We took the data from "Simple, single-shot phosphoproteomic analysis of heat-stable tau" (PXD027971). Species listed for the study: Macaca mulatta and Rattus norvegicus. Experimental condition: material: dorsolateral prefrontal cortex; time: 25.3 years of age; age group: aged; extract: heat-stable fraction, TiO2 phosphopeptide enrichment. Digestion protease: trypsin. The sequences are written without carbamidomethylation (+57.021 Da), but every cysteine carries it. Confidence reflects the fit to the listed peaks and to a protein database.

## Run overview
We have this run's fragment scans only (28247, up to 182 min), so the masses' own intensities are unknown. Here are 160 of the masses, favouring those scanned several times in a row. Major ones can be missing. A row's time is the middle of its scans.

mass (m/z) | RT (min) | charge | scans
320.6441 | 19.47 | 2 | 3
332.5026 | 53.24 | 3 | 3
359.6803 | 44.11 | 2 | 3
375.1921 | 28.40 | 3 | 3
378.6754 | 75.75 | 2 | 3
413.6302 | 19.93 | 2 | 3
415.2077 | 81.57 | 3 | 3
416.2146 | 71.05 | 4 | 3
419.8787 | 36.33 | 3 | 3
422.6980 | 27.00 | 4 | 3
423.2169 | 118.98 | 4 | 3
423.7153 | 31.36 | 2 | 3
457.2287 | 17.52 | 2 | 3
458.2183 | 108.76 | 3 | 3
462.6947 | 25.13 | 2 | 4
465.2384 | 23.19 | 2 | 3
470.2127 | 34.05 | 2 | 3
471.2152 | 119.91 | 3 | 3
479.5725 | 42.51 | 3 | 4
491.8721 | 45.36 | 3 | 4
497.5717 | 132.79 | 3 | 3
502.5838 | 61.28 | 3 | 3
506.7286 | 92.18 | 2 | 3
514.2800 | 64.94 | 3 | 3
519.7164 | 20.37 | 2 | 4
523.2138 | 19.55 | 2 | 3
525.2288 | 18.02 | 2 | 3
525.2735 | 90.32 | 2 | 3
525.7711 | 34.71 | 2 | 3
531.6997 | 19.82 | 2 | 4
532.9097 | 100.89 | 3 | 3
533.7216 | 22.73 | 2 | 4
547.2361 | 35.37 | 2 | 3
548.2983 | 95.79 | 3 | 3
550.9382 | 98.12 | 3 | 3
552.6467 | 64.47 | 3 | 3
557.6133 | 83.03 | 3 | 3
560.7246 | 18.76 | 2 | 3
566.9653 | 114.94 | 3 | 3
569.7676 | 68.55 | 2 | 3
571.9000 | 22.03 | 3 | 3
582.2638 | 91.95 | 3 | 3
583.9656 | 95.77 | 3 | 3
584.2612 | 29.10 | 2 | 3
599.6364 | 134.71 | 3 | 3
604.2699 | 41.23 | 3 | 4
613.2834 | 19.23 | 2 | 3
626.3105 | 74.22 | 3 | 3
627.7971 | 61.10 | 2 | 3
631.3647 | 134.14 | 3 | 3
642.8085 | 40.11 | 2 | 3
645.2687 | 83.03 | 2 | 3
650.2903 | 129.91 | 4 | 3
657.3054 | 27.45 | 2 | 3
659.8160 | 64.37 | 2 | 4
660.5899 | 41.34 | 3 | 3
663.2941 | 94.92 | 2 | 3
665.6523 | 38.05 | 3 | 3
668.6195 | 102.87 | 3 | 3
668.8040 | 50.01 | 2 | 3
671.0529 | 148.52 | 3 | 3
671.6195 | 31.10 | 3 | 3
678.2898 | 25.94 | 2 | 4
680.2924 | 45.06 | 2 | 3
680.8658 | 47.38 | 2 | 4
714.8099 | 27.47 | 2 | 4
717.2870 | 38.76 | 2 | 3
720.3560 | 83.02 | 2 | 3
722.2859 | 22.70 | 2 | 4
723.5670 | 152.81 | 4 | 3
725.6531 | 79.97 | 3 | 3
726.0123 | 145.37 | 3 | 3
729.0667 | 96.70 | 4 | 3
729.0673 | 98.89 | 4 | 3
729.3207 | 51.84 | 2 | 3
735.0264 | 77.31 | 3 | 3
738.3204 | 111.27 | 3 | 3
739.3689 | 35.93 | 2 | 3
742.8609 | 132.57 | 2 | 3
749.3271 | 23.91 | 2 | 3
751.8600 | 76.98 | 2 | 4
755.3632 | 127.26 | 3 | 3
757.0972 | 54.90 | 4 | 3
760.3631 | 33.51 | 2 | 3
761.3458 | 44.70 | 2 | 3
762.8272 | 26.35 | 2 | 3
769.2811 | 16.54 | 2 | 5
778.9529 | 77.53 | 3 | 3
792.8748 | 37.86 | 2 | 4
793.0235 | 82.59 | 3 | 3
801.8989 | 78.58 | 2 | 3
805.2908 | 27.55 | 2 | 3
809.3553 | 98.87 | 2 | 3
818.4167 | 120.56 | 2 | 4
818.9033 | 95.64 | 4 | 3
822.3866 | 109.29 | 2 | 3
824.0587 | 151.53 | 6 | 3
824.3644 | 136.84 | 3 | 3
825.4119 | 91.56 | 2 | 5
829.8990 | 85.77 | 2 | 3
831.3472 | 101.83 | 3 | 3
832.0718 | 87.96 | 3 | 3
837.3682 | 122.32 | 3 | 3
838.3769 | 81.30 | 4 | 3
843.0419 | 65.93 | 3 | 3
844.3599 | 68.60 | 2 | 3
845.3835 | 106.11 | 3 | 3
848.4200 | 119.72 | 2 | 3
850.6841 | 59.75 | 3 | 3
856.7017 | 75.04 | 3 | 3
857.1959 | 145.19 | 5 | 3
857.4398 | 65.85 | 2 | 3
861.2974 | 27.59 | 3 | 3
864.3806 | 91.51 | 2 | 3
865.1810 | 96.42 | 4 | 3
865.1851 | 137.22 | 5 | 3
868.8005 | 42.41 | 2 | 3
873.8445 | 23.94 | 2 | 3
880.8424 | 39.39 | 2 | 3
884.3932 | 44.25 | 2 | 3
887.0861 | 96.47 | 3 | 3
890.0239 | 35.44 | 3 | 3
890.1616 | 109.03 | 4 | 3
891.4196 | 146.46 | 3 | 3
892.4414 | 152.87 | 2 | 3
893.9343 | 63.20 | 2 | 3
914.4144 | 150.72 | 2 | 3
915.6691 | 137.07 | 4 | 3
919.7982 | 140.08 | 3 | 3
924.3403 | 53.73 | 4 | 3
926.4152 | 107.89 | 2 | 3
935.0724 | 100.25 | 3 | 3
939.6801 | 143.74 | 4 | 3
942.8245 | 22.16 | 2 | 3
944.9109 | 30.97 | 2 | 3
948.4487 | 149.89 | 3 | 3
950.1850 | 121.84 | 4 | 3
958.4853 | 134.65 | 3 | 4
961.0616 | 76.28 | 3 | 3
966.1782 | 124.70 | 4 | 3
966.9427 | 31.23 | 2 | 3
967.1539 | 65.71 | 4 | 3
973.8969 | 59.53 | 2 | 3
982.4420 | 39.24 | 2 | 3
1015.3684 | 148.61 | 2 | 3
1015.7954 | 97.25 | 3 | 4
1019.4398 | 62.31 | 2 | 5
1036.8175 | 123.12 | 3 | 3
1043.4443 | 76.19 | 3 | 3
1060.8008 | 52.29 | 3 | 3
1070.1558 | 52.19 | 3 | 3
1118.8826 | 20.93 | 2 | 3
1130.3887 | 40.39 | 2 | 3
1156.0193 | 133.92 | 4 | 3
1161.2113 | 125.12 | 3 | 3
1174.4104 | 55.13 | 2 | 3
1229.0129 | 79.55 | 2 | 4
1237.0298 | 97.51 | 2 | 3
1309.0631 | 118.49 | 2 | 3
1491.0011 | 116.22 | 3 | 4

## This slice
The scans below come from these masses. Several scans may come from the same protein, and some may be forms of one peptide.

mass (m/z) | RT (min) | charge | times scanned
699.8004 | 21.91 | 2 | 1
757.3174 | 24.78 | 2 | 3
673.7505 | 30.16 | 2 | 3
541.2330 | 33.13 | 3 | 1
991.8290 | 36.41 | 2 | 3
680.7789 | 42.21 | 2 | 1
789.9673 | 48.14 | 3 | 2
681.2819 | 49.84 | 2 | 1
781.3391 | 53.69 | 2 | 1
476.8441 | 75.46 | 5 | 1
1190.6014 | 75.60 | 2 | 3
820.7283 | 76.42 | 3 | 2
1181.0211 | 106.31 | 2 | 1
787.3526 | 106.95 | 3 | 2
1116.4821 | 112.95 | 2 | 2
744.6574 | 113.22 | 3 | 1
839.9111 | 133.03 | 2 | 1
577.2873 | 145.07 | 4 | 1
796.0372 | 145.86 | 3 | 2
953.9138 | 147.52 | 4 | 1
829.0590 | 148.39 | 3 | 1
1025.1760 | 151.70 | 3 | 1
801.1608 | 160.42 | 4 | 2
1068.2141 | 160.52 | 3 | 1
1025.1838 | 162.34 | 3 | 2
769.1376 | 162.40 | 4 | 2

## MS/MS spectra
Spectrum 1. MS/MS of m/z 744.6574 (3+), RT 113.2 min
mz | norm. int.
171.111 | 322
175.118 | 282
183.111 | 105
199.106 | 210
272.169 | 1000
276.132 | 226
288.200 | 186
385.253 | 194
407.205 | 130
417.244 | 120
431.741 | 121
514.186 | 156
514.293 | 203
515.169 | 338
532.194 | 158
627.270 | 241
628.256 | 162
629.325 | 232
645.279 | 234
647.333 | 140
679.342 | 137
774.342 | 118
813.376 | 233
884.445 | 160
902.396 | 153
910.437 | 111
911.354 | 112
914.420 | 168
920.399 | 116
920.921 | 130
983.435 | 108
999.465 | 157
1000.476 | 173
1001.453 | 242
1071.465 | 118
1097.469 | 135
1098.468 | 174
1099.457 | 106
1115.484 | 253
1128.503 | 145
Assigned peaks:
* 175.118 = y1
* 272.169 = y2
* 276.132 = int. FQ
* 385.253 = y3
* 514.186 = b5-H2O
* 514.293 = y4
* 515.169 = b5-NH3
* 532.194 = b5
* 627.270 = b6-H2O
* 628.256 = b6-NH3
* 629.325 = y5
* 645.279 = b6
* 774.342 = b7-H2O
* 813.376 = y7-H3PO4
* 902.396 = b8-H2O
* 911.354 = y7
* 914.420 = y8-H3PO4
* 920.399 = b8
* 1001.453 = b9-H2O
* 1115.484 = y10-H3PO4
Top hit: QSSNDLFQVNSTS[Phospho]DDEIPR [very likely, 85%]
Source protein: BTB/POZ domain-containing protein 8 (C1H1orf146, A0A5F8A6B3)

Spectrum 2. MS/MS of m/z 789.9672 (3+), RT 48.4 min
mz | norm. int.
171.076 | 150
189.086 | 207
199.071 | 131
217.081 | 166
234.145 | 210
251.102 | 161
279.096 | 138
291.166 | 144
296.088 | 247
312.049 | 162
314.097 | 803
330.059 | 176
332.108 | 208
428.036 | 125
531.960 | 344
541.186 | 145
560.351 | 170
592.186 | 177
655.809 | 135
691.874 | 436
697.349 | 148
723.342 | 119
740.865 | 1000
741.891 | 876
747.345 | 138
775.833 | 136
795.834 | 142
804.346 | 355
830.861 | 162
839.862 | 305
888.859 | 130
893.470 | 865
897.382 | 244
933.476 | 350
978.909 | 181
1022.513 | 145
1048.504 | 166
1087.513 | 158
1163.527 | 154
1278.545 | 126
Assigned peaks:
* 199.071 = b2-H3PO4
* 234.145 = y2
* 314.097 = b3-H3PO4
* 560.351 = y5
* 592.186 = b5-H3PO4
* 775.833 = y15++
* 795.834 = y16-NH3++
* 804.346 = y16++
* 830.861 = y17-H2O++
* 839.862 = y17++
* 888.859 = y18-NH3++
* 897.382 = y18++
* 933.476 = y9
* 978.909 = y19++
* 1048.504 = y10
* 1163.527 = y11
* 1278.545 = y12
Top hit: S[Phospho]EDYDAGGSQDDDGSNDRGISK [very likely, 95%]
Source protein: BTB/POZ domain-containing protein 8 (C1H1orf146, A0A5F8A6B3)

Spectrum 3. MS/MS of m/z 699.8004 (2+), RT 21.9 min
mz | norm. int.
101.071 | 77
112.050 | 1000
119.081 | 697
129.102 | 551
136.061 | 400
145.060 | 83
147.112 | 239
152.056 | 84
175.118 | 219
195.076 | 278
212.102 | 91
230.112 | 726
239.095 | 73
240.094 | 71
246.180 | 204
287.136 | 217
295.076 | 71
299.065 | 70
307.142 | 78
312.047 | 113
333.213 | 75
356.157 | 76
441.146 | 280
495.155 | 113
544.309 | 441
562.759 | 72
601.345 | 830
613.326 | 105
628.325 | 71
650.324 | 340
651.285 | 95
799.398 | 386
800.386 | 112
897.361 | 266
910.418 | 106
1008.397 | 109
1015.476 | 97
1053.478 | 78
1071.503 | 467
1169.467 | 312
Assigned peaks:
* 101.071 = immonium Q
* 129.102 = y1-H2O
* 147.112 = y1
* 212.102 = b2-H2O
* 230.112 = b2
* 246.180 = y2
* 287.136 = b3
* 333.213 = y3
* 356.157 = y6++
* 544.309 = y5
* 613.326 = y6-H3PO4
* 799.398 = y8-H3PO4
* 897.361 = y8
* 1008.397 = y9-NH3
* 1071.503 = y11-H3PO4
* 1169.467 = y11
Top hit: TQGSQGES[Phospho]PNSVK [near certain, 99%]
Source protein: BTB/POZ domain-containing protein 8 (C1H1orf146, A0A5F8A6B3)

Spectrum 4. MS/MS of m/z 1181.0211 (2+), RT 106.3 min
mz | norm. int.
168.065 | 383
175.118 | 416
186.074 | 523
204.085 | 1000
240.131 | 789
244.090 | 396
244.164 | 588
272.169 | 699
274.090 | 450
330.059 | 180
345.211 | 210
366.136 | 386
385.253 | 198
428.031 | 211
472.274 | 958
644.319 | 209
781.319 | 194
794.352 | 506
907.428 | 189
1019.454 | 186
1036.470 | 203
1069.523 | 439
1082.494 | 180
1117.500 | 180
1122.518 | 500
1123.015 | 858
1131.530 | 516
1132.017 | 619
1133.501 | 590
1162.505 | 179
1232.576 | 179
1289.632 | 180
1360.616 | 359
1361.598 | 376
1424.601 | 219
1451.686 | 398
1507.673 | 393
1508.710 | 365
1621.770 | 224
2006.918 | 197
Assigned peaks:
* 175.118 = y1
* 240.131 = b2-NH3
* 272.169 = y2
* 385.253 = y3
* 1019.454 = y9
* 1131.530 = prec-H3PO4++
* 1133.501 = y10
* 1232.576 = y11
* 1360.616 = y12
* 1507.673 = y13
Top hit: KQS[Phospho]SNDLFQVNSTSDDEIPR picked at isotope +1 [toss-up, 40%]; else KQSS[Phospho]NDLFQVNSTSDDEIPR picked at isotope +1 [toss-up, 40%]; else KQS[Phospho]SN[Deamidated]DLFQVNSTSDDEIPR [long shot, 5%]
Source protein: BTB/POZ domain-containing protein 8 (C1H1orf146, A0A5F8A6B3)

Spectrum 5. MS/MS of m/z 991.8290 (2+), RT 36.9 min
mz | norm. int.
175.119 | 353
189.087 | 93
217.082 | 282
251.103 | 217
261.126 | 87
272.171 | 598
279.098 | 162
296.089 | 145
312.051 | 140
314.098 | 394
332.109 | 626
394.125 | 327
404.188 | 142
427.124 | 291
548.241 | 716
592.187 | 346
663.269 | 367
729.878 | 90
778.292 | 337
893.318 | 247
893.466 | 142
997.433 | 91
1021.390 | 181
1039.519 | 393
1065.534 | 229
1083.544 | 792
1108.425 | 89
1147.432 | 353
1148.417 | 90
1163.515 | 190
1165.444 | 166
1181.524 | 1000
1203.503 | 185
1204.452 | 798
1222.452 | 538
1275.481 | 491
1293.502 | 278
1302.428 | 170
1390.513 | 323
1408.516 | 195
Compared with scan 2, the neutral mass is about 385.24 Da lighter. Shifted by that mass: scan 2's y5 to 175.119 (y1 here), y9 to 548.241 (y5 here), y10 to 663.269 (y6 here), y11 to 778.292 (y7 here), y12 to 893.318 (y8 here).
Assigned peaks:
* 175.119 = y1
* 189.087 = a2
* 217.082 = b2
* 251.103 = int. DY-CO
* 279.098 = int. DY
* 314.098 = b3-H2O
* 332.109 = b3
* 394.125 = int. DYD
* 404.188 = y3
* 548.241 = y5
* 592.187 = b5-H2O
* 663.269 = y6
* 778.292 = y7
* 893.318 = y8
* 1021.390 = y9
* 1147.432 = y11-H3PO4
* 1204.452 = y12-H3PO4
* 1275.481 = y13-H3PO4
* 1302.428 = y12
* 1390.513 = y14-H3PO4
Top hit: SEDYDAGGS[Phospho]QDDDGSNDR [near certain, 98%]
Source protein: BTB/POZ domain-containing protein 8 (C1H1orf146, A0A5F8A6B3)

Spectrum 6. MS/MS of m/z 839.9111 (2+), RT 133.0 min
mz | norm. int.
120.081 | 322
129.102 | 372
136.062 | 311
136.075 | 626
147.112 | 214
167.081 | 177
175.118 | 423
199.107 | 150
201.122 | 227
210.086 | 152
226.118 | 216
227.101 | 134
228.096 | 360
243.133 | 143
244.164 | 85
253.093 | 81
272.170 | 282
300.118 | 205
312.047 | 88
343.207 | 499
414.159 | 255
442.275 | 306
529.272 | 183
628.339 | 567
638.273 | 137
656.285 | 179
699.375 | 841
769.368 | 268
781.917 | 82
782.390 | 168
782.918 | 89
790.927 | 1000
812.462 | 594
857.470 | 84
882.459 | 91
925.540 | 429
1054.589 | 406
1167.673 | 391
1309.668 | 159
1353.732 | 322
Assigned peaks:
* 175.118 = y1
* 228.096 = b3-H3PO4
* 243.133 = int. EL
* 343.207 = y3
* 414.159 = b5-H3PO4
* 442.275 = y4
* 628.339 = y6
* 656.285 = b7-H3PO4
* 699.375 = y7
* 769.368 = b8-H3PO4
* 812.462 = y8
* 882.459 = b9-H3PO4
* 925.540 = y9
* 1054.589 = y10
* 1167.673 = y11
* 1353.732 = y13
Top hit: S[Phospho]SAGELELLAGEVPAR [likely, 65%]; else SS[Phospho]AGELELLAGEVPAR [long shot, 35%]
These differ only in where the modification sits.
Source protein: Epsin 1 (EPN1, A0A1D5RGX9)

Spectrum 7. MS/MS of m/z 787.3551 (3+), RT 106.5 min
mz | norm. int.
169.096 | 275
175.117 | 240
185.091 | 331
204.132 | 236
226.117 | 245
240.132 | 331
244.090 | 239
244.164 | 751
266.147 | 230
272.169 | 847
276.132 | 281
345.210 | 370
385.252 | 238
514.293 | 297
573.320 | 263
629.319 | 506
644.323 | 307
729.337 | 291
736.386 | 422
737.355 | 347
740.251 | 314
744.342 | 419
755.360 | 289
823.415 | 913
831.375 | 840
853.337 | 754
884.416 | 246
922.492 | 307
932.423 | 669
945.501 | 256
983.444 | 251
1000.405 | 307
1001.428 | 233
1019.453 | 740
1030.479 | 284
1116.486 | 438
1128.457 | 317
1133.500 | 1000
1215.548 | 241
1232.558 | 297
Compared with scan 1, this peptide measures about 128.09 Da heavier. Recurring here: scan 1's y1, y2, y3, y4 and y5.
Assigned peaks:
* 175.117 = y1
* 240.132 = b2-NH3
* 272.169 = y2
* 276.132 = int. FQ
* 385.252 = y3
* 514.293 = y4
* 629.319 = y5
* 740.251 = b6
* 744.342 = y6
* 755.360 = b7-H3PO4
* 831.375 = y7
* 853.337 = b7
* 932.423 = y8
* 1000.405 = b8
* 1019.453 = y9
* 1030.479 = b9-H3PO4
* 1128.457 = b9
* 1133.500 = y10
* 1215.548 = y11-NH3
* 1232.558 = y11
Top hit: KQSS[Phospho]NDLFQVNSTSDDEIPR [toss-up, 55%]; else KQS[Phospho]SNDLFQVNSTSDDEIPR [toss-up, 45%]
These differ only in where the modification sits.
Source protein: BTB/POZ domain-containing protein 8 (C1H1orf146, A0A5F8A6B3)

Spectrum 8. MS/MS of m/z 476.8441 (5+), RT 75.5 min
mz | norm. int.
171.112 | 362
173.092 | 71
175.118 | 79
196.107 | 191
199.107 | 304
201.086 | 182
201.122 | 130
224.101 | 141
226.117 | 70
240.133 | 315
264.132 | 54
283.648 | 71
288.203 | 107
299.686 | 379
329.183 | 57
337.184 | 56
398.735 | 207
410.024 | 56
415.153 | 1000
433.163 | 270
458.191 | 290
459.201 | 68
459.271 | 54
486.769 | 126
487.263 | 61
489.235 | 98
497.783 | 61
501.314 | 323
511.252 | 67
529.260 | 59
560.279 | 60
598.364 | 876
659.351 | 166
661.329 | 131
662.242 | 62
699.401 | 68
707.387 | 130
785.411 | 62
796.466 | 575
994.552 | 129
Assigned peaks:
* 171.112 = int. AV
* 173.092 = int. AE-CO
* 199.107 = int. PT
* 201.086 = int. AE
* 201.122 = int. SL
* 240.133 = b3-H2O
* 299.686 = y5++
* 329.183 = b4
* 337.184 = int. PPAA
* 398.735 = y7++
* 497.783 = y9++
* 501.314 = y4
* 511.252 = b6-H2O
* 529.260 = b6
* 598.364 = y5
* 699.401 = y6
* 707.387 = y14-H3PO4++
* 796.466 = y7
* 994.552 = y9
Top hit: GSLAEAVGSPPPAAT[Phospho]PTPTPPTRK [toss-up, 55%]; else GSLAEAVGS[Phospho]PPPAATPTPTPPTRK [long shot, 30%]
These differ only in where the modification sits.
Source protein: Epsin 1 (EPN1, A0A1D5RGX9)

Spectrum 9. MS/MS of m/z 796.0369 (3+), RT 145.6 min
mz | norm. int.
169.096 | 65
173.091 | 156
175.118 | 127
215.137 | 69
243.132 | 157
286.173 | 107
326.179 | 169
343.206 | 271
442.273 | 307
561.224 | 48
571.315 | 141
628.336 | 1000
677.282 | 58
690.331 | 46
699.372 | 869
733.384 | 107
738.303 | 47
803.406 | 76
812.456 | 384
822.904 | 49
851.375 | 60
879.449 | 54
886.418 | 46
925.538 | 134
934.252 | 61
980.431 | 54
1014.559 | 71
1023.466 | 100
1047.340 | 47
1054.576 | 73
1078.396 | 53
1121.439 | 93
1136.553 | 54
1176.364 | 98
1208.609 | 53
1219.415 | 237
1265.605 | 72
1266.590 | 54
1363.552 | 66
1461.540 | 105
Assigned peaks:
* 169.096 = int. PA
* 173.091 = b2
* 175.118 = y1
* 215.137 = int. EL-CO
* 243.132 = int. EL
* 286.173 = b3
* 326.179 = y3-NH3
* 343.206 = y3
* 442.273 = y4
* 699.372 = y7
* 812.456 = y8
* 925.538 = y9
* 1054.576 = y10
* 1121.439 = b12-H3PO4
* 1219.415 = b12
* 1461.540 = b14
Top hit: TALPTSGS[Phospho]S[Phospho]AGELELLAGEVPAR [long shot, 20%]; else TALPTS[Phospho]GSS[Phospho]AGELELLAGEVPAR [long shot, 20%]; else TALPTS[Phospho]GS[Phospho]SAGELELLAGEVPAR [long shot, 15%]; else TALPT[Phospho]SGSS[Phospho]AGELELLAGEVPAR [long shot, 15%]
These differ only in where the modification sits.
Source protein: Epsin 1 (EPN1, A0A1D5RGX9), if the peptide is right

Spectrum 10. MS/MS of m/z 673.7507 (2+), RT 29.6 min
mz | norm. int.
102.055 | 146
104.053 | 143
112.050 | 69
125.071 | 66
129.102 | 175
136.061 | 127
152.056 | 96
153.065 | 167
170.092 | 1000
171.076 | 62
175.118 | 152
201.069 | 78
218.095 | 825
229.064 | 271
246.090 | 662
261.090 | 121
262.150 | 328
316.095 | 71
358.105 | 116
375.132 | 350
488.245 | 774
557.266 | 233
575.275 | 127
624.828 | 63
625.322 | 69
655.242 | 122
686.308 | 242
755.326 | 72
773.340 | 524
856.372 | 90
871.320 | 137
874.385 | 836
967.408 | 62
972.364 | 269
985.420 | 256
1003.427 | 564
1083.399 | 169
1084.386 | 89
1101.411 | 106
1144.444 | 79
Assigned peaks:
* 102.055 = immonium E
* 104.053 = immonium M
* 175.118 = y1
* 218.095 = a2
* 229.064 = b2-NH3
* 246.090 = b2
* 261.090 = int. ME
* 262.150 = y2
* 358.105 = b3-NH3
* 375.132 = b3
* 488.245 = y4
* 557.266 = y5-H3PO4
* 655.242 = y5
* 686.308 = y6-H3PO4
* 773.340 = y7-H3PO4
* 871.320 = y7
* 874.385 = y8-H3PO4
* 972.364 = y8
* 1003.427 = y9-H3PO4
* 1083.399 = y9-H2O
* 1084.386 = y9-NH3
* 1101.411 = y9
Top hit: NMETSES[Phospho]PESR [near certain, 98%]
Source protein: BTB/POZ domain-containing protein 8 (C1H1orf146, A0A5F8A6B3)

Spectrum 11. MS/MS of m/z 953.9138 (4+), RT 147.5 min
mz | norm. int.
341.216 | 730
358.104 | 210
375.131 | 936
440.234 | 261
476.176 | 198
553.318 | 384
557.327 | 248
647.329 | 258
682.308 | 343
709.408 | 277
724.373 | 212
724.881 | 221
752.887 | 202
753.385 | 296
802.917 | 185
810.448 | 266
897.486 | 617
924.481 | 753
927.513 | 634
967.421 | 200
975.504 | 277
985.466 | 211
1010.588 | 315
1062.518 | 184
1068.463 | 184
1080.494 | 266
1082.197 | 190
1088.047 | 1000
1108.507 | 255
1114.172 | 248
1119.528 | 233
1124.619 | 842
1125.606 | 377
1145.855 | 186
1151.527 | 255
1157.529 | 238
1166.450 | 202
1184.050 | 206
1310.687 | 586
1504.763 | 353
Assigned peaks:
* 358.104 = b3-NH3
* 375.131 = b3
* 440.234 = y3
* 476.176 = b4
* 553.318 = y4
* 647.329 = y11-NH3++
* 709.408 = y6
* 724.373 = y12++
* 724.881 = y12++ M+1
* 752.887 = y13++
* 753.385 = y13++ M+1
* 810.448 = y7
* 897.486 = y8
* 924.481 = y16++
* 985.466 = y25+++
* 1088.047 = y19++
* 1124.619 = y10
* 1310.687 = y11
* 1504.763 = y13
Top hit: NMETSES[Phospho]PESRET[Phospho]PETPFVGHWNLSTGVLHQR [long shot, 35%]; else NMETSES[Phospho]PES[Phospho]RETPETPFVGHWNLSTGVLHQR [long shot, 20%]; else NMETS[Phospho]ES[Phospho]PESRETPETPFVGHWNLSTGVLHQR [long shot, 10%]; else NMETSESPES[Phospho]RET[Phospho]PETPFVGHWNLSTGVLHQR [long shot, 5%]
These differ only in where the modification sits.
Source protein: BTB/POZ domain-containing protein 8 (C1H1orf146, A0A5F8A6B3), if the peptide is right

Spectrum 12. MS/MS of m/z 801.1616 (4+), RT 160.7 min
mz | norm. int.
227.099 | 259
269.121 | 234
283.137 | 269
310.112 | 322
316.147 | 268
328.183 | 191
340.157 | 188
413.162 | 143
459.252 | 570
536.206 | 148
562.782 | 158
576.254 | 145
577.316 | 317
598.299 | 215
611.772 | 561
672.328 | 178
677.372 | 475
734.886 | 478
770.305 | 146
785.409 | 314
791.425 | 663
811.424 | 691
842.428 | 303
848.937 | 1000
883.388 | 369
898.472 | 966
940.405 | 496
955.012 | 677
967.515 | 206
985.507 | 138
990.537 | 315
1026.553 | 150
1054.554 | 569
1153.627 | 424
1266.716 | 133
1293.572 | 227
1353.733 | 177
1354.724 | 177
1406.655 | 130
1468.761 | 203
Assigned peaks:
* 227.099 = int. PE
* 269.121 = int. GPN
* 283.137 = int. PNA
* 310.112 = b2
* 316.147 = int. LDS
* 328.183 = int. LVD
* 340.157 = int. GPNA
* 459.252 = y5
* 536.206 = b4
* 562.782 = b11-H3PO4++
* 576.254 = b10++
* 577.316 = y12++
* 598.299 = b12-H3PO4++
* 611.772 = b11++
* 672.328 = b6-H3PO4
* 677.372 = y14++
* 734.886 = y15++
* 770.305 = b6
* 785.409 = b7-H3PO4
* 791.425 = y16++
* 811.424 = y9
* 842.428 = b8-H3PO4
* 848.937 = y17++
* 883.388 = b7
* 898.472 = y18++
* 940.405 = b8
* 955.012 = y19++
* 967.515 = y10
* 990.537 = y20++
* 1054.554 = y11
* 1153.627 = y12
* 1293.572 = b12
* 1353.733 = y14
* 1406.655 = b13
* 1468.761 = y15
Top hit: KT[Phospho]PESFLGPNAALVDLDSLVSRPGPTPSGAK [very likely, 90%]; else KTPES[Phospho]FLGPNAALVDLDSLVSRPGPTPSGAK [long shot, 5%]
These differ only in where the modification sits.
Source protein: Epsin 1 (EPN1, A0A1D5RGX9)

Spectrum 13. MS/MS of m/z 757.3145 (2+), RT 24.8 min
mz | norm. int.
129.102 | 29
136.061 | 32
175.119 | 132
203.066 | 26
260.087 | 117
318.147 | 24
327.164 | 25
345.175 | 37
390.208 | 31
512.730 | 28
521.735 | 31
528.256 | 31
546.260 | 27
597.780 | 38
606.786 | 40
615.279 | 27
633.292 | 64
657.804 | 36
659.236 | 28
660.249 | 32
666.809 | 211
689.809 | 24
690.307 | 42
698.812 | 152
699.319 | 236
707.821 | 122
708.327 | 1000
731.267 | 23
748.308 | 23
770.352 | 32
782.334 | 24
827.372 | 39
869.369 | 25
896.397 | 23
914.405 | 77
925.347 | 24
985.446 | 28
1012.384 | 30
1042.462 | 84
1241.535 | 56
Assigned peaks:
* 175.119 = y1
* 203.066 = b2
* 260.087 = b3
* 390.208 = y3
* 521.735 = y11-H3PO4++
* 546.260 = y5-H3PO4
* 606.786 = y13-H3PO4++
* 633.292 = y6-H3PO4
* 707.821 = prec-H3PO4++
* 708.327 = prec-H3PO4++ M+1
* 731.267 = y6
* 770.352 = y7-H3PO4
* 782.334 = b9
* 827.372 = y8-H3PO4
* 869.369 = b10
* 914.405 = y9-H3PO4
* 925.347 = y8
* 985.446 = y10-H3PO4
* 1012.384 = y9
* 1042.462 = y11-H3PO4
Top hit: SDGLGASGHSSS[Phospho]TNR picked at isotope +1 [toss-up, 55%]; else SDGLGASGHSS[Phospho]STNR picked at isotope +1 [toss-up, 40%]
These differ only in where the modification sits.
Source protein: BTB/POZ domain-containing protein 8 (C1H1orf146, A0A5F8A6B3)

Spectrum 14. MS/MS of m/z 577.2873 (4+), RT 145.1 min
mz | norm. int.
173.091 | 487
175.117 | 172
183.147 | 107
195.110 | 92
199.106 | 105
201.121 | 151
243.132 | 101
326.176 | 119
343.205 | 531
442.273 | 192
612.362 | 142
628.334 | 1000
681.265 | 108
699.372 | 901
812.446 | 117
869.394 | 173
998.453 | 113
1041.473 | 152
Assigned peaks:
* 173.091 = b2
* 175.117 = y1
* 199.106 = int. PT
* 243.132 = int. EL
* 326.176 = y3-NH3
* 343.205 = y3
* 442.273 = y4
* 699.372 = y7
* 1041.473 = b12-H3PO4
Top hit: TALPTSGSS[Phospho]AGELELLAGEVPAR [long shot, 25%]; else TALPTSGS[Phospho]SAGELELLAGEVPAR [long shot, 25%]; else TALPTS[Phospho]GSSAGELELLAGEVPAR [long shot, 25%]; else TALPT[Phospho]SGSSAGELELLAGEVPAR [long shot, 15%]
These differ only in where the modification sits.
Source protein: Epsin 1 (EPN1, A0A1D5RGX9)

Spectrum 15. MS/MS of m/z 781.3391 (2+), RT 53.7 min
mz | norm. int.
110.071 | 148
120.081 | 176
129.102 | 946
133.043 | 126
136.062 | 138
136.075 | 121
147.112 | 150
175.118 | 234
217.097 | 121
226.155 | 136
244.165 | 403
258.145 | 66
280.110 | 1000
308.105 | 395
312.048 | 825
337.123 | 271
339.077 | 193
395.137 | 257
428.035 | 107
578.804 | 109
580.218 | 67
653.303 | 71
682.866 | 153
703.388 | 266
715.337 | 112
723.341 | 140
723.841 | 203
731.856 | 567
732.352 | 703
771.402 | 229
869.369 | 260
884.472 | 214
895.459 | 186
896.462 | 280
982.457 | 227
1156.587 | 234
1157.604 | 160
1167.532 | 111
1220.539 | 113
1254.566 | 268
Assigned peaks:
* 120.081 = immonium F
* 129.102 = y1-H2O
* 133.043 = a1
* 147.112 = y1
* 226.155 = y2-H2O
* 244.165 = y2
* 258.145 = int. EK
* 280.110 = a2
* 308.105 = b2
* 395.137 = b3
* 578.804 = y11-H3PO4++
* 580.218 = b5
* 653.303 = y5
* 732.352 = prec-H3PO4++
* 771.402 = y7-H3PO4
* 869.369 = y7
* 884.472 = y8-H3PO4
* 982.457 = y8
* 1156.587 = y11-H3PO4
* 1167.532 = y10
* 1220.539 = b11-H3PO4
* 1254.566 = y11
Top hit: CFSGQLSEKNS[Phospho]PK [near certain, 99%]
Source protein: BTB/POZ domain-containing protein 8 (C1H1orf146, A0A5F8A6B3)

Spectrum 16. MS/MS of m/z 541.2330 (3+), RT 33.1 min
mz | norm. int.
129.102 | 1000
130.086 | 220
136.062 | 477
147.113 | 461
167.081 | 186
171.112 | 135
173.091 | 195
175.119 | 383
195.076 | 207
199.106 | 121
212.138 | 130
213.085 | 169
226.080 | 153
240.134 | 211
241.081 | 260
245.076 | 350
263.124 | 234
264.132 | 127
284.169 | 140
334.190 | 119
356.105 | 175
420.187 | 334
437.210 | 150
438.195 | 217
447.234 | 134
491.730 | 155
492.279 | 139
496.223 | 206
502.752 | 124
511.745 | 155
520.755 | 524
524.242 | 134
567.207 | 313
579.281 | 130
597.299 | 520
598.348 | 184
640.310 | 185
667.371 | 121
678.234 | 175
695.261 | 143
Assigned peaks:
* 129.102 = y1-H2O
* 130.086 = y1-NH3
* 147.113 = y1
* 245.076 = b2
* 284.169 = y2
* 511.745 = y9-H2O++
* 520.755 = y9++
* 579.281 = y5-H2O
* 597.299 = y5
* 640.310 = y12-H3PO4++
Top hit: EN[Deamidated]GS[Phospho]IGEEKPSEHK [toss-up, 45%]; else ENGS[Phospho]IGEEKPSEHK picked at isotope +1 [toss-up, 45%]
The extra dalton could be deamidation or an isotope peak.
Source protein: BTB/POZ domain-containing protein 8 (C1H1orf146, A0A5F8A6B3)

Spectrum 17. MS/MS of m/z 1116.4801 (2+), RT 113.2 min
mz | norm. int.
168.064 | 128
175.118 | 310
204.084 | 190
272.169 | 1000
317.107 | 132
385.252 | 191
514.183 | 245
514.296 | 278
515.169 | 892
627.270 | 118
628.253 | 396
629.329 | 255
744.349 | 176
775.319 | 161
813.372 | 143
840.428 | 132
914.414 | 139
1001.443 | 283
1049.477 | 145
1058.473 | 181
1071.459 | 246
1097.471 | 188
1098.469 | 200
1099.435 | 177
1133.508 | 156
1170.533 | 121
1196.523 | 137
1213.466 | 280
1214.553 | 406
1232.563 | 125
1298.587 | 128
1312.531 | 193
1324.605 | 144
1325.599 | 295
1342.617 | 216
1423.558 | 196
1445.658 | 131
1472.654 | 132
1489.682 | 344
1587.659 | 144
Same neutral mass as scan 1, in a different charge state and at about the same time. The peaks in common include that scan's y1, y2, y3, y4 and y5.
Assigned peaks:
* 175.118 = y1
* 272.169 = y2
* 317.107 = int. SND
* 385.252 = y3
* 514.183 = b5-H2O
* 514.296 = y4
* 515.169 = b5-NH3
* 627.270 = b6-H2O
* 628.253 = b6-NH3
* 629.329 = y5
* 744.349 = y6
* 775.319 = b7-NH3
* 813.372 = y7-H3PO4
* 914.414 = y8-H3PO4
* 1001.443 = y9-H3PO4
* 1099.435 = y9
* 1133.508 = b10
* 1213.466 = y10
* 1214.553 = y11-H3PO4
* 1312.531 = y11
* 1342.617 = y12-H3PO4
* 1423.558 = y12-NH3
* 1489.682 = y13-H3PO4
* 1587.659 = y13
Top hit: QSSNDLFQVNSTS[Phospho]DDEIPR [very likely, 95%]
Source protein: BTB/POZ domain-containing protein 8 (C1H1orf146, A0A5F8A6B3)

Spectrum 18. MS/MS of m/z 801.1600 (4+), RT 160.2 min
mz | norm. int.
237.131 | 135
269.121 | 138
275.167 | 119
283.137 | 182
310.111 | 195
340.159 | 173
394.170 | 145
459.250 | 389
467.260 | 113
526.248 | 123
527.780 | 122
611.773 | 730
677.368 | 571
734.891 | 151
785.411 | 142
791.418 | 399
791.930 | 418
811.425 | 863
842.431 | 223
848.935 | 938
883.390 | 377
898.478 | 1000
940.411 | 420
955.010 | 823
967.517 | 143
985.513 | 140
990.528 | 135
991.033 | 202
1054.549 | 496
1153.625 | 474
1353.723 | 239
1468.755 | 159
Same precursor as scan 12. The peaks in common include scan 12's y14++, y15, y15++, y16++, y17++, y18++, y19++ and y20++.
Assigned peaks:
* 269.121 = int. GPN
* 275.167 = y3
* 283.137 = int. PNA
* 310.111 = b2
* 340.159 = int. GPNA
* 459.250 = y5
* 527.780 = y11++
* 611.773 = b11++
* 677.368 = y14++
* 734.891 = y15++
* 785.411 = b7-H3PO4
* 791.418 = y16++
* 811.425 = y9
* 842.431 = b8-H3PO4
* 848.935 = y17++
* 883.390 = b7
* 898.478 = y18++
* 940.411 = b8
* 955.010 = y19++
* 967.517 = y10
* 990.528 = y20++
* 991.033 = y20++ M+1
* 1054.549 = y11
* 1153.625 = y12
* 1353.723 = y14
* 1468.755 = y15
Top hit: KT[Phospho]PESFLGPNAALVDLDSLVSRPGPTPSGAK [likely, 75%]; else KTPES[Phospho]FLGPNAALVDLDSLVSRPGPTPSGAK [long shot, 25%]
These differ only in where the modification sits.
Source protein: Epsin 1 (EPN1, A0A1D5RGX9)

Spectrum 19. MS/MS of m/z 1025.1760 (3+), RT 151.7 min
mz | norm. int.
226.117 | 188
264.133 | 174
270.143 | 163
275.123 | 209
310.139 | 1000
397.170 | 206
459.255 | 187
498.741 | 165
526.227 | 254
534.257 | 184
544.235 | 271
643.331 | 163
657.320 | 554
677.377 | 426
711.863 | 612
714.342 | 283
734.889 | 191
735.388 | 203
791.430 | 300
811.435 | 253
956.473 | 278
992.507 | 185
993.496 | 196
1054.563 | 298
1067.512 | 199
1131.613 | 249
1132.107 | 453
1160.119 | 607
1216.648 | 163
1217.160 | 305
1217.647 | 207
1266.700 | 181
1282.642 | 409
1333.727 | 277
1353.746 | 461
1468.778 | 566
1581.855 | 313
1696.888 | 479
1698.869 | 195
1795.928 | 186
Against scan 12, the neutral mass is about 128.11 Da lighter. Shared peaks include scan 12's y5, y9, y11, y14, y14++, y15, y15++ and y16++.
Assigned peaks:
* 310.139 = b3-H3PO4
* 397.170 = b4-H3PO4
* 459.255 = y5
* 544.235 = b5-H3PO4
* 657.320 = b6-H3PO4
* 677.377 = y14++
* 714.342 = b7-H3PO4
* 734.889 = y15++
* 735.388 = y15++ M+1
* 791.430 = y16++
* 811.435 = y9
* 992.507 = prec-H3PO4+++
* 1054.563 = y11
* 1067.512 = b11-H3PO4
* 1131.613 = y23++
* 1132.107 = y23++ M+1
* 1160.119 = y24++
* 1216.648 = y25++
* 1217.160 = y25++ M+1
* 1266.700 = y13
* 1333.727 = y27++
* 1353.746 = y14
* 1468.778 = y15
* 1581.855 = y16
* 1696.888 = y17
* 1795.928 = y18
Top hit: T[Phospho]PESFLGPNAALVDLDSLVSRPGPTPSGAK [very likely, 90%]; else TPES[Phospho]FLGPNAALVDLDSLVSRPGPTPSGAK [long shot, 10%]
These differ only in where the modification sits.
Source protein: Epsin 1 (EPN1, A0A1D5RGX9)

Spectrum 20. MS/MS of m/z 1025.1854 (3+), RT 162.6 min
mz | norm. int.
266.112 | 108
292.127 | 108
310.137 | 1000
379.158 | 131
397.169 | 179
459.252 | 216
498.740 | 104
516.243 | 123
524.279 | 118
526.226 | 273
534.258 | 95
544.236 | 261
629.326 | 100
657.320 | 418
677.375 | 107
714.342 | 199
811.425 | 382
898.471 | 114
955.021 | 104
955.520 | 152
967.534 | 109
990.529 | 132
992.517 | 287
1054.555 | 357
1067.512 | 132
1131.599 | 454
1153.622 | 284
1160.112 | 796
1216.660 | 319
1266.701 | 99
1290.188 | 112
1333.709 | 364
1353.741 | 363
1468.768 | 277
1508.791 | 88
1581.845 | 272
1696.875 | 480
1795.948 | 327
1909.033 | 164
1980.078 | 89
Same precursor as scan 19, but 11 min later. Recurring here: scan 19's y15, y16, y17, y18, y23++, y24++, y25++ and y27++.
Assigned peaks:
* 310.137 = b3-H3PO4
* 397.169 = b4-H3PO4
* 459.252 = y5
* 544.236 = b5-H3PO4
* 657.320 = b6-H3PO4
* 677.375 = y14++
* 714.342 = b7-H3PO4
* 811.425 = y9
* 898.471 = y18++
* 955.021 = y19++
* 955.520 = y19++ M+1
* 967.534 = y10
* 990.529 = y20++
* 992.517 = prec-H3PO4+++
* 1054.555 = y11
* 1067.512 = b11-H3PO4
* 1131.599 = y23++
* 1153.622 = y12
* 1160.112 = y24++
* 1216.660 = y25++
* 1266.701 = y13
* 1290.188 = y26++
* 1333.709 = y27++
* 1353.741 = y14
* 1468.768 = y15
* 1581.845 = y16
* 1696.875 = y17
* 1795.948 = y18
* 1909.033 = y19
* 1980.078 = y20
Top hit: T[Phospho]PESFLGPNAALVDLDSLVSRPGPTPSGAK [very likely, 85%]
Source protein: Epsin 1 (EPN1, A0A1D5RGX9)

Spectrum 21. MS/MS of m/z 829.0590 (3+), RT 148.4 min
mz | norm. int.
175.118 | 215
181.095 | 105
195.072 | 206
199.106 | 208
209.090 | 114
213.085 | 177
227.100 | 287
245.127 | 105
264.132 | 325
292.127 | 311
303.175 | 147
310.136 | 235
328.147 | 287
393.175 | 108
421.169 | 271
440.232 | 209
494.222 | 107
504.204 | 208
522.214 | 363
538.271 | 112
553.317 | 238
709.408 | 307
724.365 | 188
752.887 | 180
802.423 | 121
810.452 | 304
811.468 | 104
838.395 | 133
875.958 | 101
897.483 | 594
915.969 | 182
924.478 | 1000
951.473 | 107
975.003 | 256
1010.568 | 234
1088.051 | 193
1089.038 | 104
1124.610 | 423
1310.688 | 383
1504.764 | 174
Assigned peaks:
* 175.118 = y1
* 181.095 = int. TP-H2O
* 199.106 = int. TP
* 209.090 = int. PE-H2O
* 213.085 = b2-H3PO4
* 227.100 = int. PE
* 245.127 = int. PF
* 303.175 = y2
* 310.136 = b3-H3PO4
* 328.147 = int. PET
* 440.232 = y3
* 538.271 = int. PFVGH
* 553.317 = y4
* 709.408 = y6
* 752.887 = y13++
* 802.423 = y14++
* 810.452 = y7
* 875.958 = y15++
* 897.483 = y8
* 915.969 = y16-NH3++
* 924.478 = y16++
* 975.003 = y17++
* 1010.568 = y9
* 1088.051 = y19++
* 1124.610 = y10
* 1310.688 = y11
* 1504.764 = y13
Top hit: ET[Phospho]PETPFVGHWNLSTGVLHQR [near certain, 99%]
Source protein: BTB/POZ domain-containing protein 8 (C1H1orf146, A0A5F8A6B3)

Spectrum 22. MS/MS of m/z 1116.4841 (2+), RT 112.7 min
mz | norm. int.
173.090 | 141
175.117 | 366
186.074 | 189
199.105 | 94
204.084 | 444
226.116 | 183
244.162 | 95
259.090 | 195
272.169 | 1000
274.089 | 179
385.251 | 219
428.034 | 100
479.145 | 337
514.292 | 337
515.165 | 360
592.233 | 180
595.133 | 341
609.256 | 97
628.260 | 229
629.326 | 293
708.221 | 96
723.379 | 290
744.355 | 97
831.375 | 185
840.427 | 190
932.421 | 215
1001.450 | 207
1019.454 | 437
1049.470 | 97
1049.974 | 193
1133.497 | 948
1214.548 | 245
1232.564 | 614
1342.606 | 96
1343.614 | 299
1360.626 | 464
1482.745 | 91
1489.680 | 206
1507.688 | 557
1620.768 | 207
Assigned peaks:
* 175.117 = y1
* 272.169 = y2
* 385.251 = y3
* 514.292 = y4
* 595.133 = b5-NH3
* 629.326 = y5
* 708.221 = b6-NH3
* 831.375 = y7
* 932.421 = y8
* 1001.450 = b9-H3PO4
* 1019.454 = y9
* 1133.497 = y10
* 1214.548 = y11-H2O
* 1232.564 = y11
* 1342.606 = y12-H2O
* 1360.626 = y12
* 1489.680 = y13-H2O
* 1507.688 = y13
* 1620.768 = y14
Top hit: QSS[Phospho]NDLFQVNSTSDDEIPR [toss-up, 45%]; else QS[Phospho]SNDLFQVNSTSDDEIPR [toss-up, 45%]
These differ only in where the modification sits.
Source protein: BTB/POZ domain-containing protein 8 (C1H1orf146, A0A5F8A6B3)

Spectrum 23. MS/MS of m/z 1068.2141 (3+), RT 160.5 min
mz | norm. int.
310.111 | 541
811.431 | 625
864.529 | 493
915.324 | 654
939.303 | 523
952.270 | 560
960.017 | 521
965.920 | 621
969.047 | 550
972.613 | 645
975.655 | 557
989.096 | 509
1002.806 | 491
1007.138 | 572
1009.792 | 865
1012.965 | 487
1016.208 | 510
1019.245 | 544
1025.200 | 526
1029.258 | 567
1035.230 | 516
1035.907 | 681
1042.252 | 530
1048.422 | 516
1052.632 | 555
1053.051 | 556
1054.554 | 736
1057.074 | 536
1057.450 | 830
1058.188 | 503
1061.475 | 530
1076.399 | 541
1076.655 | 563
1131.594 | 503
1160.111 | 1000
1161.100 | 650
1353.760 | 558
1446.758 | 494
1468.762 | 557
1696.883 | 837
Assigned peaks:
* 310.111 = b2
* 811.431 = y9
* 1035.230 = prec-H3PO4+++
* 1054.554 = y11
* 1131.594 = y23++
* 1160.111 = y24++
* 1353.760 = y14
* 1446.758 = y29++
* 1468.762 = y15
* 1696.883 = y17
Top hit: KT[Phospho]PESFLGPNAALVDLDSLVSRPGPTPSGAK picked at isotope +1 [toss-up, 60%]; else KTPES[Phospho]FLGPNAALVDLDSLVSRPGPTPSGAK picked at isotope +1 [long shot, 30%]
These differ only in where the modification sits.
Source protein: Epsin 1 (EPN1, A0A1D5RGX9)

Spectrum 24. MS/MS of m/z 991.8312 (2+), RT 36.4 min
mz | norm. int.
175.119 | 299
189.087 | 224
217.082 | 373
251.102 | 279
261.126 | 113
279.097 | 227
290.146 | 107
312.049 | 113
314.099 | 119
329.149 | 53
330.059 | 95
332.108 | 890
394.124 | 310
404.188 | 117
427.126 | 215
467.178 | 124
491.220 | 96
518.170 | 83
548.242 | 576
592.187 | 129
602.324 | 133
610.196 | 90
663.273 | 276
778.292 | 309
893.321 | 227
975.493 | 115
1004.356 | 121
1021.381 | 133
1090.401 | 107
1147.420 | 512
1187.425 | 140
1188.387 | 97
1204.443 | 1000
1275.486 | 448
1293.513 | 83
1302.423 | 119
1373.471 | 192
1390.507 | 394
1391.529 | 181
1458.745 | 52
The same precursor as scan 5. Shared peaks include scan 5's y1, y3, y5, y6, y7, y8, y9 and y12.
Assigned peaks:
* 175.119 = y1
* 189.087 = a2
* 217.082 = b2
* 251.102 = int. DY-CO
* 279.097 = int. DY
* 290.146 = y2
* 314.099 = b3-H2O
* 332.108 = b3
* 394.124 = int. DYD
* 404.188 = y3
* 491.220 = y4
* 548.242 = y5
* 592.187 = b5-H2O
* 610.196 = b5
* 663.273 = y6
* 778.292 = y7
* 893.321 = y8
* 1004.356 = y9-NH3
* 1021.381 = y9
* 1090.401 = y10-H3PO4
* 1147.420 = y11-H3PO4
* 1188.387 = y10
* 1204.443 = y12-H3PO4
* 1275.486 = y13-H3PO4
* 1302.423 = y12
* 1373.471 = y13
* 1390.507 = y14-H3PO4
Top hit: SEDYDAGGS[Phospho]QDDDGSNDR [near certain, 99%]
Source protein: BTB/POZ domain-containing protein 8 (C1H1orf146, A0A5F8A6B3)

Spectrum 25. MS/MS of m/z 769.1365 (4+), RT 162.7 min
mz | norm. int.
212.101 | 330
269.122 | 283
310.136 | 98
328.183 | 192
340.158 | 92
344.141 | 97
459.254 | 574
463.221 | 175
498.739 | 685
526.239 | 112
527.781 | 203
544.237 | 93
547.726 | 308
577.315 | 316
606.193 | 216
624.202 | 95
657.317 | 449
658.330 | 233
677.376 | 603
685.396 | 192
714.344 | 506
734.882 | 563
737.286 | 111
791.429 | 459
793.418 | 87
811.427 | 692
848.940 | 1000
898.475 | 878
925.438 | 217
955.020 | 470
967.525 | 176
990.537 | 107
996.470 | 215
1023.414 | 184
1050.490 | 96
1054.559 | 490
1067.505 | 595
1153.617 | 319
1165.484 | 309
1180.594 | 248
Same neutral mass as scan 19, at another charge, but 11 min later. Recurring here: that scan's y5, y9, y11, y14++, y15++ and y16++.
Assigned peaks:
* 212.101 = int. PN
* 269.122 = int. GPN
* 310.136 = b3-H3PO4
* 328.183 = int. LVD
* 340.158 = int. GPNA
* 344.141 = int. DLD
* 459.254 = y5
* 527.781 = y11++
* 544.237 = b5-H3PO4
* 577.315 = y12++
* 624.202 = b5-H2O
* 657.317 = b6-H3PO4
* 677.376 = y14++
* 714.344 = b7-H3PO4
* 734.882 = y15++
* 737.286 = b6-H2O
* 791.429 = y16++
* 793.418 = y9-H2O
* 811.427 = y9
* 848.940 = y17++
* 898.475 = y18++
* 925.438 = b9-H3PO4
* 955.020 = y19++
* 967.525 = y10
* 990.537 = y20++
* 996.470 = b10-H3PO4
* 1023.414 = b9
* 1054.559 = y11
* 1067.505 = b11-H3PO4
* 1153.617 = y12
* 1165.484 = b11
Top hit: T[Phospho]PESFLGPNAALVDLDSLVSRPGPTPSGAK [very likely, 90%]; else TPES[Phospho]FLGPNAALVDLDSLVSRPGPTPSGAK [long shot, 10%]
These differ only in where the modification sits.
Source protein: Epsin 1 (EPN1, A0A1D5RGX9)

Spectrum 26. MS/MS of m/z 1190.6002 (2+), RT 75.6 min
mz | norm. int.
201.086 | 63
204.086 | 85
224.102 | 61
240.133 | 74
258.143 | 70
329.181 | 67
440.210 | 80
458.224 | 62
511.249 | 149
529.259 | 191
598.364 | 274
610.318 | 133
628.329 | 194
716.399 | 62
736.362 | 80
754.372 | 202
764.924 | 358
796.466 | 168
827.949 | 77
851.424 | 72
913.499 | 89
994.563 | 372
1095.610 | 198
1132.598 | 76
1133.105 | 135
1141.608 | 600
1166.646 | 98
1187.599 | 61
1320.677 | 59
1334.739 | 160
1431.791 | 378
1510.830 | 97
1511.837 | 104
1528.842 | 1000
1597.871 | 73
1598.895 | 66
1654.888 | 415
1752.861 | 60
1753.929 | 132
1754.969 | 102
Assigned peaks:
* 201.086 = int. AE
* 240.133 = b3-H2O
* 258.143 = b3
* 329.181 = b4
* 440.210 = b5-H2O
* 458.224 = b5
* 511.249 = b6-H2O
* 529.259 = b6
* 598.364 = y5
* 610.318 = b7-H2O
* 628.329 = b7
* 716.399 = y14++
* 754.372 = b9-H3PO4
* 764.924 = y15++
* 796.466 = y7
* 827.949 = y17-H3PO4++
* 851.424 = b10-H3PO4
* 994.563 = y9
* 1095.610 = y10
* 1141.608 = prec-H3PO4++
* 1166.646 = y11
* 1187.599 = b14-H3PO4
* 1334.739 = y13
* 1431.791 = y14
* 1510.830 = y15-H2O
* 1511.837 = y15-H2O M+1
* 1528.842 = y15
* 1597.871 = y16-H3PO4
* 1654.888 = y17-H3PO4
* 1752.861 = y17
Top hit: GSLAEAVGS[Phospho]PPPAATPTPTPPTRK [near certain, 99%]
Source protein: Epsin 1 (EPN1, A0A1D5RGX9)

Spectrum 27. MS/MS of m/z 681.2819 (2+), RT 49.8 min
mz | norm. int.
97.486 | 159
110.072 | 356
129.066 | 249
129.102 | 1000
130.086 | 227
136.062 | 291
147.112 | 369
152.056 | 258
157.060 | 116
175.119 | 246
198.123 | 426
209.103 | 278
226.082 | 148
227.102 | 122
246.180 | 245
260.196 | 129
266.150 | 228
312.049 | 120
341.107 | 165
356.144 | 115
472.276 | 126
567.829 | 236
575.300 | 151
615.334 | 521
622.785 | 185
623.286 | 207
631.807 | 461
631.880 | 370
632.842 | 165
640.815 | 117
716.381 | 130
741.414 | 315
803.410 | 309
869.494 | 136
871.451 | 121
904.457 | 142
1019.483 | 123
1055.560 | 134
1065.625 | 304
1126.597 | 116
Assigned peaks:
* 129.102 = y1-H2O
* 130.086 = y1-NH3
* 147.112 = y1
* 157.060 = b2-H3PO4
* 260.196 = y2
* 356.144 = int. PEE
* 615.334 = y5
* 716.381 = y6
* 803.410 = y7
* 904.457 = y8
* 1019.483 = y9
Top hit: S[Phospho]SSDTSTPEELK picked at isotope +1 [toss-up, 55%]; else SS[Phospho]SDTSTPEELK picked at isotope +1 [toss-up, 40%]; else SSS[Phospho]DTSTPEELK picked at isotope +1 [long shot, 5%]
These differ only in where the modification sits.
Source protein: BTB/POZ domain-containing protein 8 (C1H1orf146, A0A5F8A6B3)

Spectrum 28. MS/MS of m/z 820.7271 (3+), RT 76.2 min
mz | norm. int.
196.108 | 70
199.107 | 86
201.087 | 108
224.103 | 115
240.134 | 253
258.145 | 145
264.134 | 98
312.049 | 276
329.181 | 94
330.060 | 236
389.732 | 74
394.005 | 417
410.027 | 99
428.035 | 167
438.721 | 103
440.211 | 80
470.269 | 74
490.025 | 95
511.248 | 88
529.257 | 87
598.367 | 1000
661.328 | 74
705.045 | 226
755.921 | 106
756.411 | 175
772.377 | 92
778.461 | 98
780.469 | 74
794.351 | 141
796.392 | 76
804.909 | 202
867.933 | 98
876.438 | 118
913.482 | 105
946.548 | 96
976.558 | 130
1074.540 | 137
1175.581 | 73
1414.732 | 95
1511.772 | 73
Compared with scan 26, the neutral mass is about 79.97 Da heavier. Recurring here: scan 26's b3, b4, b6 and y5. Shifted by that mass: scan 26's y7 to 876.438, y9 to 1074.540, y10 to 1175.581, y13 to 1414.732, y14 to 1511.772.
Assigned peaks:
* 199.107 = int. TP
* 201.087 = int. AE
* 240.134 = b3-H2O
* 258.145 = b3
* 329.181 = b4
* 389.732 = y7-H3PO4++
* 438.721 = y7++
* 440.211 = b5-H2O
* 511.248 = b6-H2O
* 529.257 = b6
* 598.367 = y5
* 755.921 = y15-H3PO4++
* 778.461 = y7-H3PO4
* 796.392 = y15-NH3++
* 804.909 = y15++
* 867.933 = y17-H3PO4++
* 876.438 = y7
* 976.558 = y9-H3PO4
* 1074.540 = y9
* 1175.581 = y10
* 1414.732 = y13
* 1511.772 = y14
Top hit: GSLAEAVGS[Phospho]PPPAATPTPT[Phospho]PPTRK [very likely, 90%]
Source protein: Epsin 1 (EPN1, A0A1D5RGX9)

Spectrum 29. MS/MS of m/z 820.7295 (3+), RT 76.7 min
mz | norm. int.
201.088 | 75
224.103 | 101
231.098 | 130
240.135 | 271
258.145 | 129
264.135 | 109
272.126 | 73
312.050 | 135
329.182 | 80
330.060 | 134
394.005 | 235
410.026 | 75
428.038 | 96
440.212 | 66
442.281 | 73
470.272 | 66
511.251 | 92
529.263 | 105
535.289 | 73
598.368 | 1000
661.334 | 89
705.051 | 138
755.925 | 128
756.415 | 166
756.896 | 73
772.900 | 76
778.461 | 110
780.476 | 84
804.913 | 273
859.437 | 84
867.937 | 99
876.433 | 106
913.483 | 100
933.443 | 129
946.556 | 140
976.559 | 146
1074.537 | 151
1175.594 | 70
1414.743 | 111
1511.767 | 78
The same precursor as scan 28. Recurring here: scan 28's b4, b6, y5, y7, y9, y10, y14 and y15++.
Assigned peaks:
* 201.088 = int. AE
* 240.135 = b3-H2O
* 258.145 = b3
* 272.126 = int. AEA
* 329.182 = b4
* 440.212 = b5-H2O
* 511.251 = b6-H2O
* 529.263 = b6
* 535.289 = int. PPPAAT
* 598.368 = y5
* 755.925 = y15-H3PO4++
* 778.461 = y7-H3PO4
* 804.913 = y15++
* 867.937 = y17-H3PO4++
* 876.433 = y7
* 976.559 = y9-H3PO4
* 1074.537 = y9
* 1175.594 = y10
* 1511.767 = y14
Top hit: GSLAEAVGS[Phospho]PPPAATPTPT[Phospho]PPTRK [very likely, 85%]
Source protein: Epsin 1 (EPN1, A0A1D5RGX9)

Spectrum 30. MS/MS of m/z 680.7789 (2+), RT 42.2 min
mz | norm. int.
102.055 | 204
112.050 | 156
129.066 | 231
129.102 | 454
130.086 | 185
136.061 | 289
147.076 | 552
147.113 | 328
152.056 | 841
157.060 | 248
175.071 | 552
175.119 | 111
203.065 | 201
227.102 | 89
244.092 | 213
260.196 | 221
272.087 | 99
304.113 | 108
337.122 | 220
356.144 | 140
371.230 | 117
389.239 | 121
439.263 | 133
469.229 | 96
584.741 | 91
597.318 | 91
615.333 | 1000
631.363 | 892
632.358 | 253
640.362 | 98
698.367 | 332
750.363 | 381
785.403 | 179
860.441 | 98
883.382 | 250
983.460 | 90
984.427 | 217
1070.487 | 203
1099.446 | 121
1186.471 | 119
Assigned peaks:
* 102.055 = immonium E
* 129.102 = y1-H2O
* 130.086 = y1-NH3
* 147.076 = a2
* 147.113 = y1
* 157.060 = b2-H2O
* 175.071 = b2
* 203.065 = int. SD
* 227.102 = int. PE
* 244.092 = b3-H2O
* 260.196 = y2
* 304.113 = int. SDT
* 356.144 = int. PEE
* 371.230 = y3-H2O
* 389.239 = y3
* 469.229 = int. PEEL
* 584.741 = y10-H2O++
* 597.318 = y5-H2O
* 615.333 = y5
* 698.367 = y6-H3PO4
* 785.403 = y7-H3PO4
* 883.382 = y7
* 984.427 = y8
* 1099.446 = y9
Top hit: SSSDTST[Phospho]PEELK [very likely, 90%]; else SSSDTS[Phospho]TPEELK [long shot, 5%]
These differ only in where the modification sits.
Source protein: BTB/POZ domain-containing protein 8 (C1H1orf146, A0A5F8A6B3)

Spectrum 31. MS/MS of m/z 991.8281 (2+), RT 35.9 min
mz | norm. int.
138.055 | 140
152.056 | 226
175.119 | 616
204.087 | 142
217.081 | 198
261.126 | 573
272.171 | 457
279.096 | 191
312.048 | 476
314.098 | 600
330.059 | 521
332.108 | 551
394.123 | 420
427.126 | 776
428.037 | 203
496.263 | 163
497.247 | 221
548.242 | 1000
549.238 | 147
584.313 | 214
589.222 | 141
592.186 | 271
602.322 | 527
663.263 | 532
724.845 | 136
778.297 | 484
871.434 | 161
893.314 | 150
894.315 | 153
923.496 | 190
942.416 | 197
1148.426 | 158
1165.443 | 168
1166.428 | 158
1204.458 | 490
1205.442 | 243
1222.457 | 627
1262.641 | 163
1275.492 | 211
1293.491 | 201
Same precursor as scan 5. A modification may sit on another residue here, which would move the fragments between the two sites. Shared peaks include that scan's b2, b3, y1, y5, y6, y7 and y8.
Assigned peaks:
* 175.119 = y1
* 217.081 = b2
* 314.098 = b3-H2O
* 332.108 = b3
* 548.242 = y5
* 663.263 = y6
* 778.297 = y7
* 893.314 = y8
* 894.315 = y8 M+1
* 1165.443 = y11
* 1204.458 = y12-H2O
* 1205.442 = y12-NH3
* 1222.457 = y12
* 1275.492 = y13-H2O
* 1293.491 = y13
Top hit: SEDY[Phospho]DAGGSQDDDGSNDR [toss-up, 60%]; else S[Phospho]EDYDAGGSQDDDGSNDR [long shot, 25%]; else SEDYDAGGS[Phospho]QDDDGSNDR [long shot, 15%]
These differ only in where the modification sits.
Source protein: BTB/POZ domain-containing protein 8 (C1H1orf146, A0A5F8A6B3)

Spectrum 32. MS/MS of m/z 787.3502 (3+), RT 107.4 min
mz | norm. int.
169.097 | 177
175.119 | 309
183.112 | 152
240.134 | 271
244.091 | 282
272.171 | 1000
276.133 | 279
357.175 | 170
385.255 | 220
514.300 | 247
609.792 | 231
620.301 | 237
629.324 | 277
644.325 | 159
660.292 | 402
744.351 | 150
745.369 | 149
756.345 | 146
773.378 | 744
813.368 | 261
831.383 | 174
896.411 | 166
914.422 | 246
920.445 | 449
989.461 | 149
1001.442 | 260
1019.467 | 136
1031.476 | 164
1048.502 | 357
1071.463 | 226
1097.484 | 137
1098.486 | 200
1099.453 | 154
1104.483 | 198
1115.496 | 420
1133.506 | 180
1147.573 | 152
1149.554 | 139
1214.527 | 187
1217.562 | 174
Against scan 1, this peptide measures about 128.08 Da heavier. Recurring here: scan 1's y1, y2, y3, y4 and y5.
Assigned peaks:
* 175.119 = y1
* 240.134 = b2-NH3
* 272.171 = y2
* 276.133 = int. FQ
* 385.255 = y3
* 514.300 = y4
* 629.324 = y5
* 660.292 = b6
* 744.351 = y6
* 756.345 = b7-NH3
* 773.378 = b7
* 813.368 = y7-H2O
* 831.383 = y7
* 914.422 = y8-H3PO4
* 920.445 = b8
* 1001.442 = y9-H3PO4
* 1031.476 = b9-NH3
* 1048.502 = b9
* 1115.496 = y10-H3PO4
* 1147.573 = b10
Top hit: KQSSNDLFQVNST[Phospho]SDDEIPR [toss-up, 55%]; else KQSSNDLFQVNSTS[Phospho]DDEIPR [long shot, 35%]; else KQSSNDLFQVNS[Phospho]TSDDEIPR [long shot, 10%]
These differ only in where the modification sits.
Source protein: BTB/POZ domain-containing protein 8 (C1H1orf146, A0A5F8A6B3)

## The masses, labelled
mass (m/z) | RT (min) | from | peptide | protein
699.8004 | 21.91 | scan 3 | TQGSQGES[Phospho]PNSVK | C1H1orf146
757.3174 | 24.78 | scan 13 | SDGLGASGHSSS[Phospho]TNR picked at isotope +1 (site uncertain) | C1H1orf146
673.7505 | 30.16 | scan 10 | NMETSES[Phospho]PESR | C1H1orf146
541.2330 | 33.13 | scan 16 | EN[Deamidated]GS[Phospho]IGEEKPSEHK (uncertain) | C1H1orf146
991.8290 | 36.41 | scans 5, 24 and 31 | SEDYDAGGS[Phospho]QDDDGSNDR | C1H1orf146
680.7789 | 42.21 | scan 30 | SSSDTST[Phospho]PEELK (site uncertain) | C1H1orf146
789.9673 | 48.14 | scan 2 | S[Phospho]EDYDAGGSQDDDGSNDRGISK | C1H1orf146
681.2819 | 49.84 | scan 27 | S[Phospho]SSDTSTPEELK picked at isotope +1 (site uncertain) | C1H1orf146
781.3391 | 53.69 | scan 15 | CFSGQLSEKNS[Phospho]PK | C1H1orf146
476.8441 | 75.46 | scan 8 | GSLAEAVGSPPPAAT[Phospho]PTPTPPTRK (site uncertain) | EPN1
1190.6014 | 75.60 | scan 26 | GSLAEAVGS[Phospho]PPPAATPTPTPPTRK | EPN1
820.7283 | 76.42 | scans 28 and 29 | GSLAEAVGS[Phospho]PPPAATPTPT[Phospho]PPTRK | EPN1
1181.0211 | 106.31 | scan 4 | KQS[Phospho]SNDLFQVNSTSDDEIPR picked at isotope +1 (modification uncertain) | C1H1orf146
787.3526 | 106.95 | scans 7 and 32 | KQSS[Phospho]NDLFQVNSTSDDEIPR (site uncertain) | C1H1orf146
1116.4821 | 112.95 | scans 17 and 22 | QSSNDLFQVNSTS[Phospho]DDEIPR | C1H1orf146
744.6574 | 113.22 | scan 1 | QSSNDLFQVNSTS[Phospho]DDEIPR | C1H1orf146
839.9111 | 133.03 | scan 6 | S[Phospho]SAGELELLAGEVPAR (site uncertain) | EPN1
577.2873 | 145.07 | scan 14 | TALPTSGSS[Phospho]AGELELLAGEVPAR (site uncertain) | EPN1
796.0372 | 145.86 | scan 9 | TALPTSGS[Phospho]S[Phospho]AGELELLAGEVPAR (only a guess) | EPN1, if the peptide is right
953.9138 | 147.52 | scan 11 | NMETSES[Phospho]PESRET[Phospho]PETPFVGHWNLSTGVLHQR (only a guess) | C1H1orf146, if the peptide is right
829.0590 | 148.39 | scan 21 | ET[Phospho]PETPFVGHWNLSTGVLHQR | C1H1orf146
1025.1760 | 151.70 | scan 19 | T[Phospho]PESFLGPNAALVDLDSLVSRPGPTPSGAK (site uncertain) | EPN1
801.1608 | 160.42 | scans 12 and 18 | KT[Phospho]PESFLGPNAALVDLDSLVSRPGPTPSGAK (site uncertain) | EPN1
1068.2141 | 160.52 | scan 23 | KT[Phospho]PESFLGPNAALVDLDSLVSRPGPTPSGAK picked at isotope +1 (site uncertain) | EPN1
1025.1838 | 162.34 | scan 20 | T[Phospho]PESFLGPNAALVDLDSLVSRPGPTPSGAK | EPN1
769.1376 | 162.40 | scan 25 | T[Phospho]PESFLGPNAALVDLDSLVSRPGPTPSGAK (site uncertain) | EPN1

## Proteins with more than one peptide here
- Scans 1, 2, 3, 4, 5, 7, 10, 13, 15, 16, 17, 21, 22, 24, 27, 30, 31 and 32: 11 peptides of BTB/POZ domain-containing protein 8 (C1H1orf146, A0A5F8A6B3). These scans cover residues 751-765, 919-932, 1030-1042, 1372-1416, 1437-1458, 1471-1482 and 1496-1515 of its 1964 residues. Scan 11 may belong here too.
- Scans 6, 8, 12, 14, 18, 19, 20, 23, 25, 26, 28 and 29: 5 peptides of Epsin 1 (EPN1, A0A1D5RGX9). These scans cover residues 498-520 and 532-585 of its 662 residues. Scan 9 may belong here too.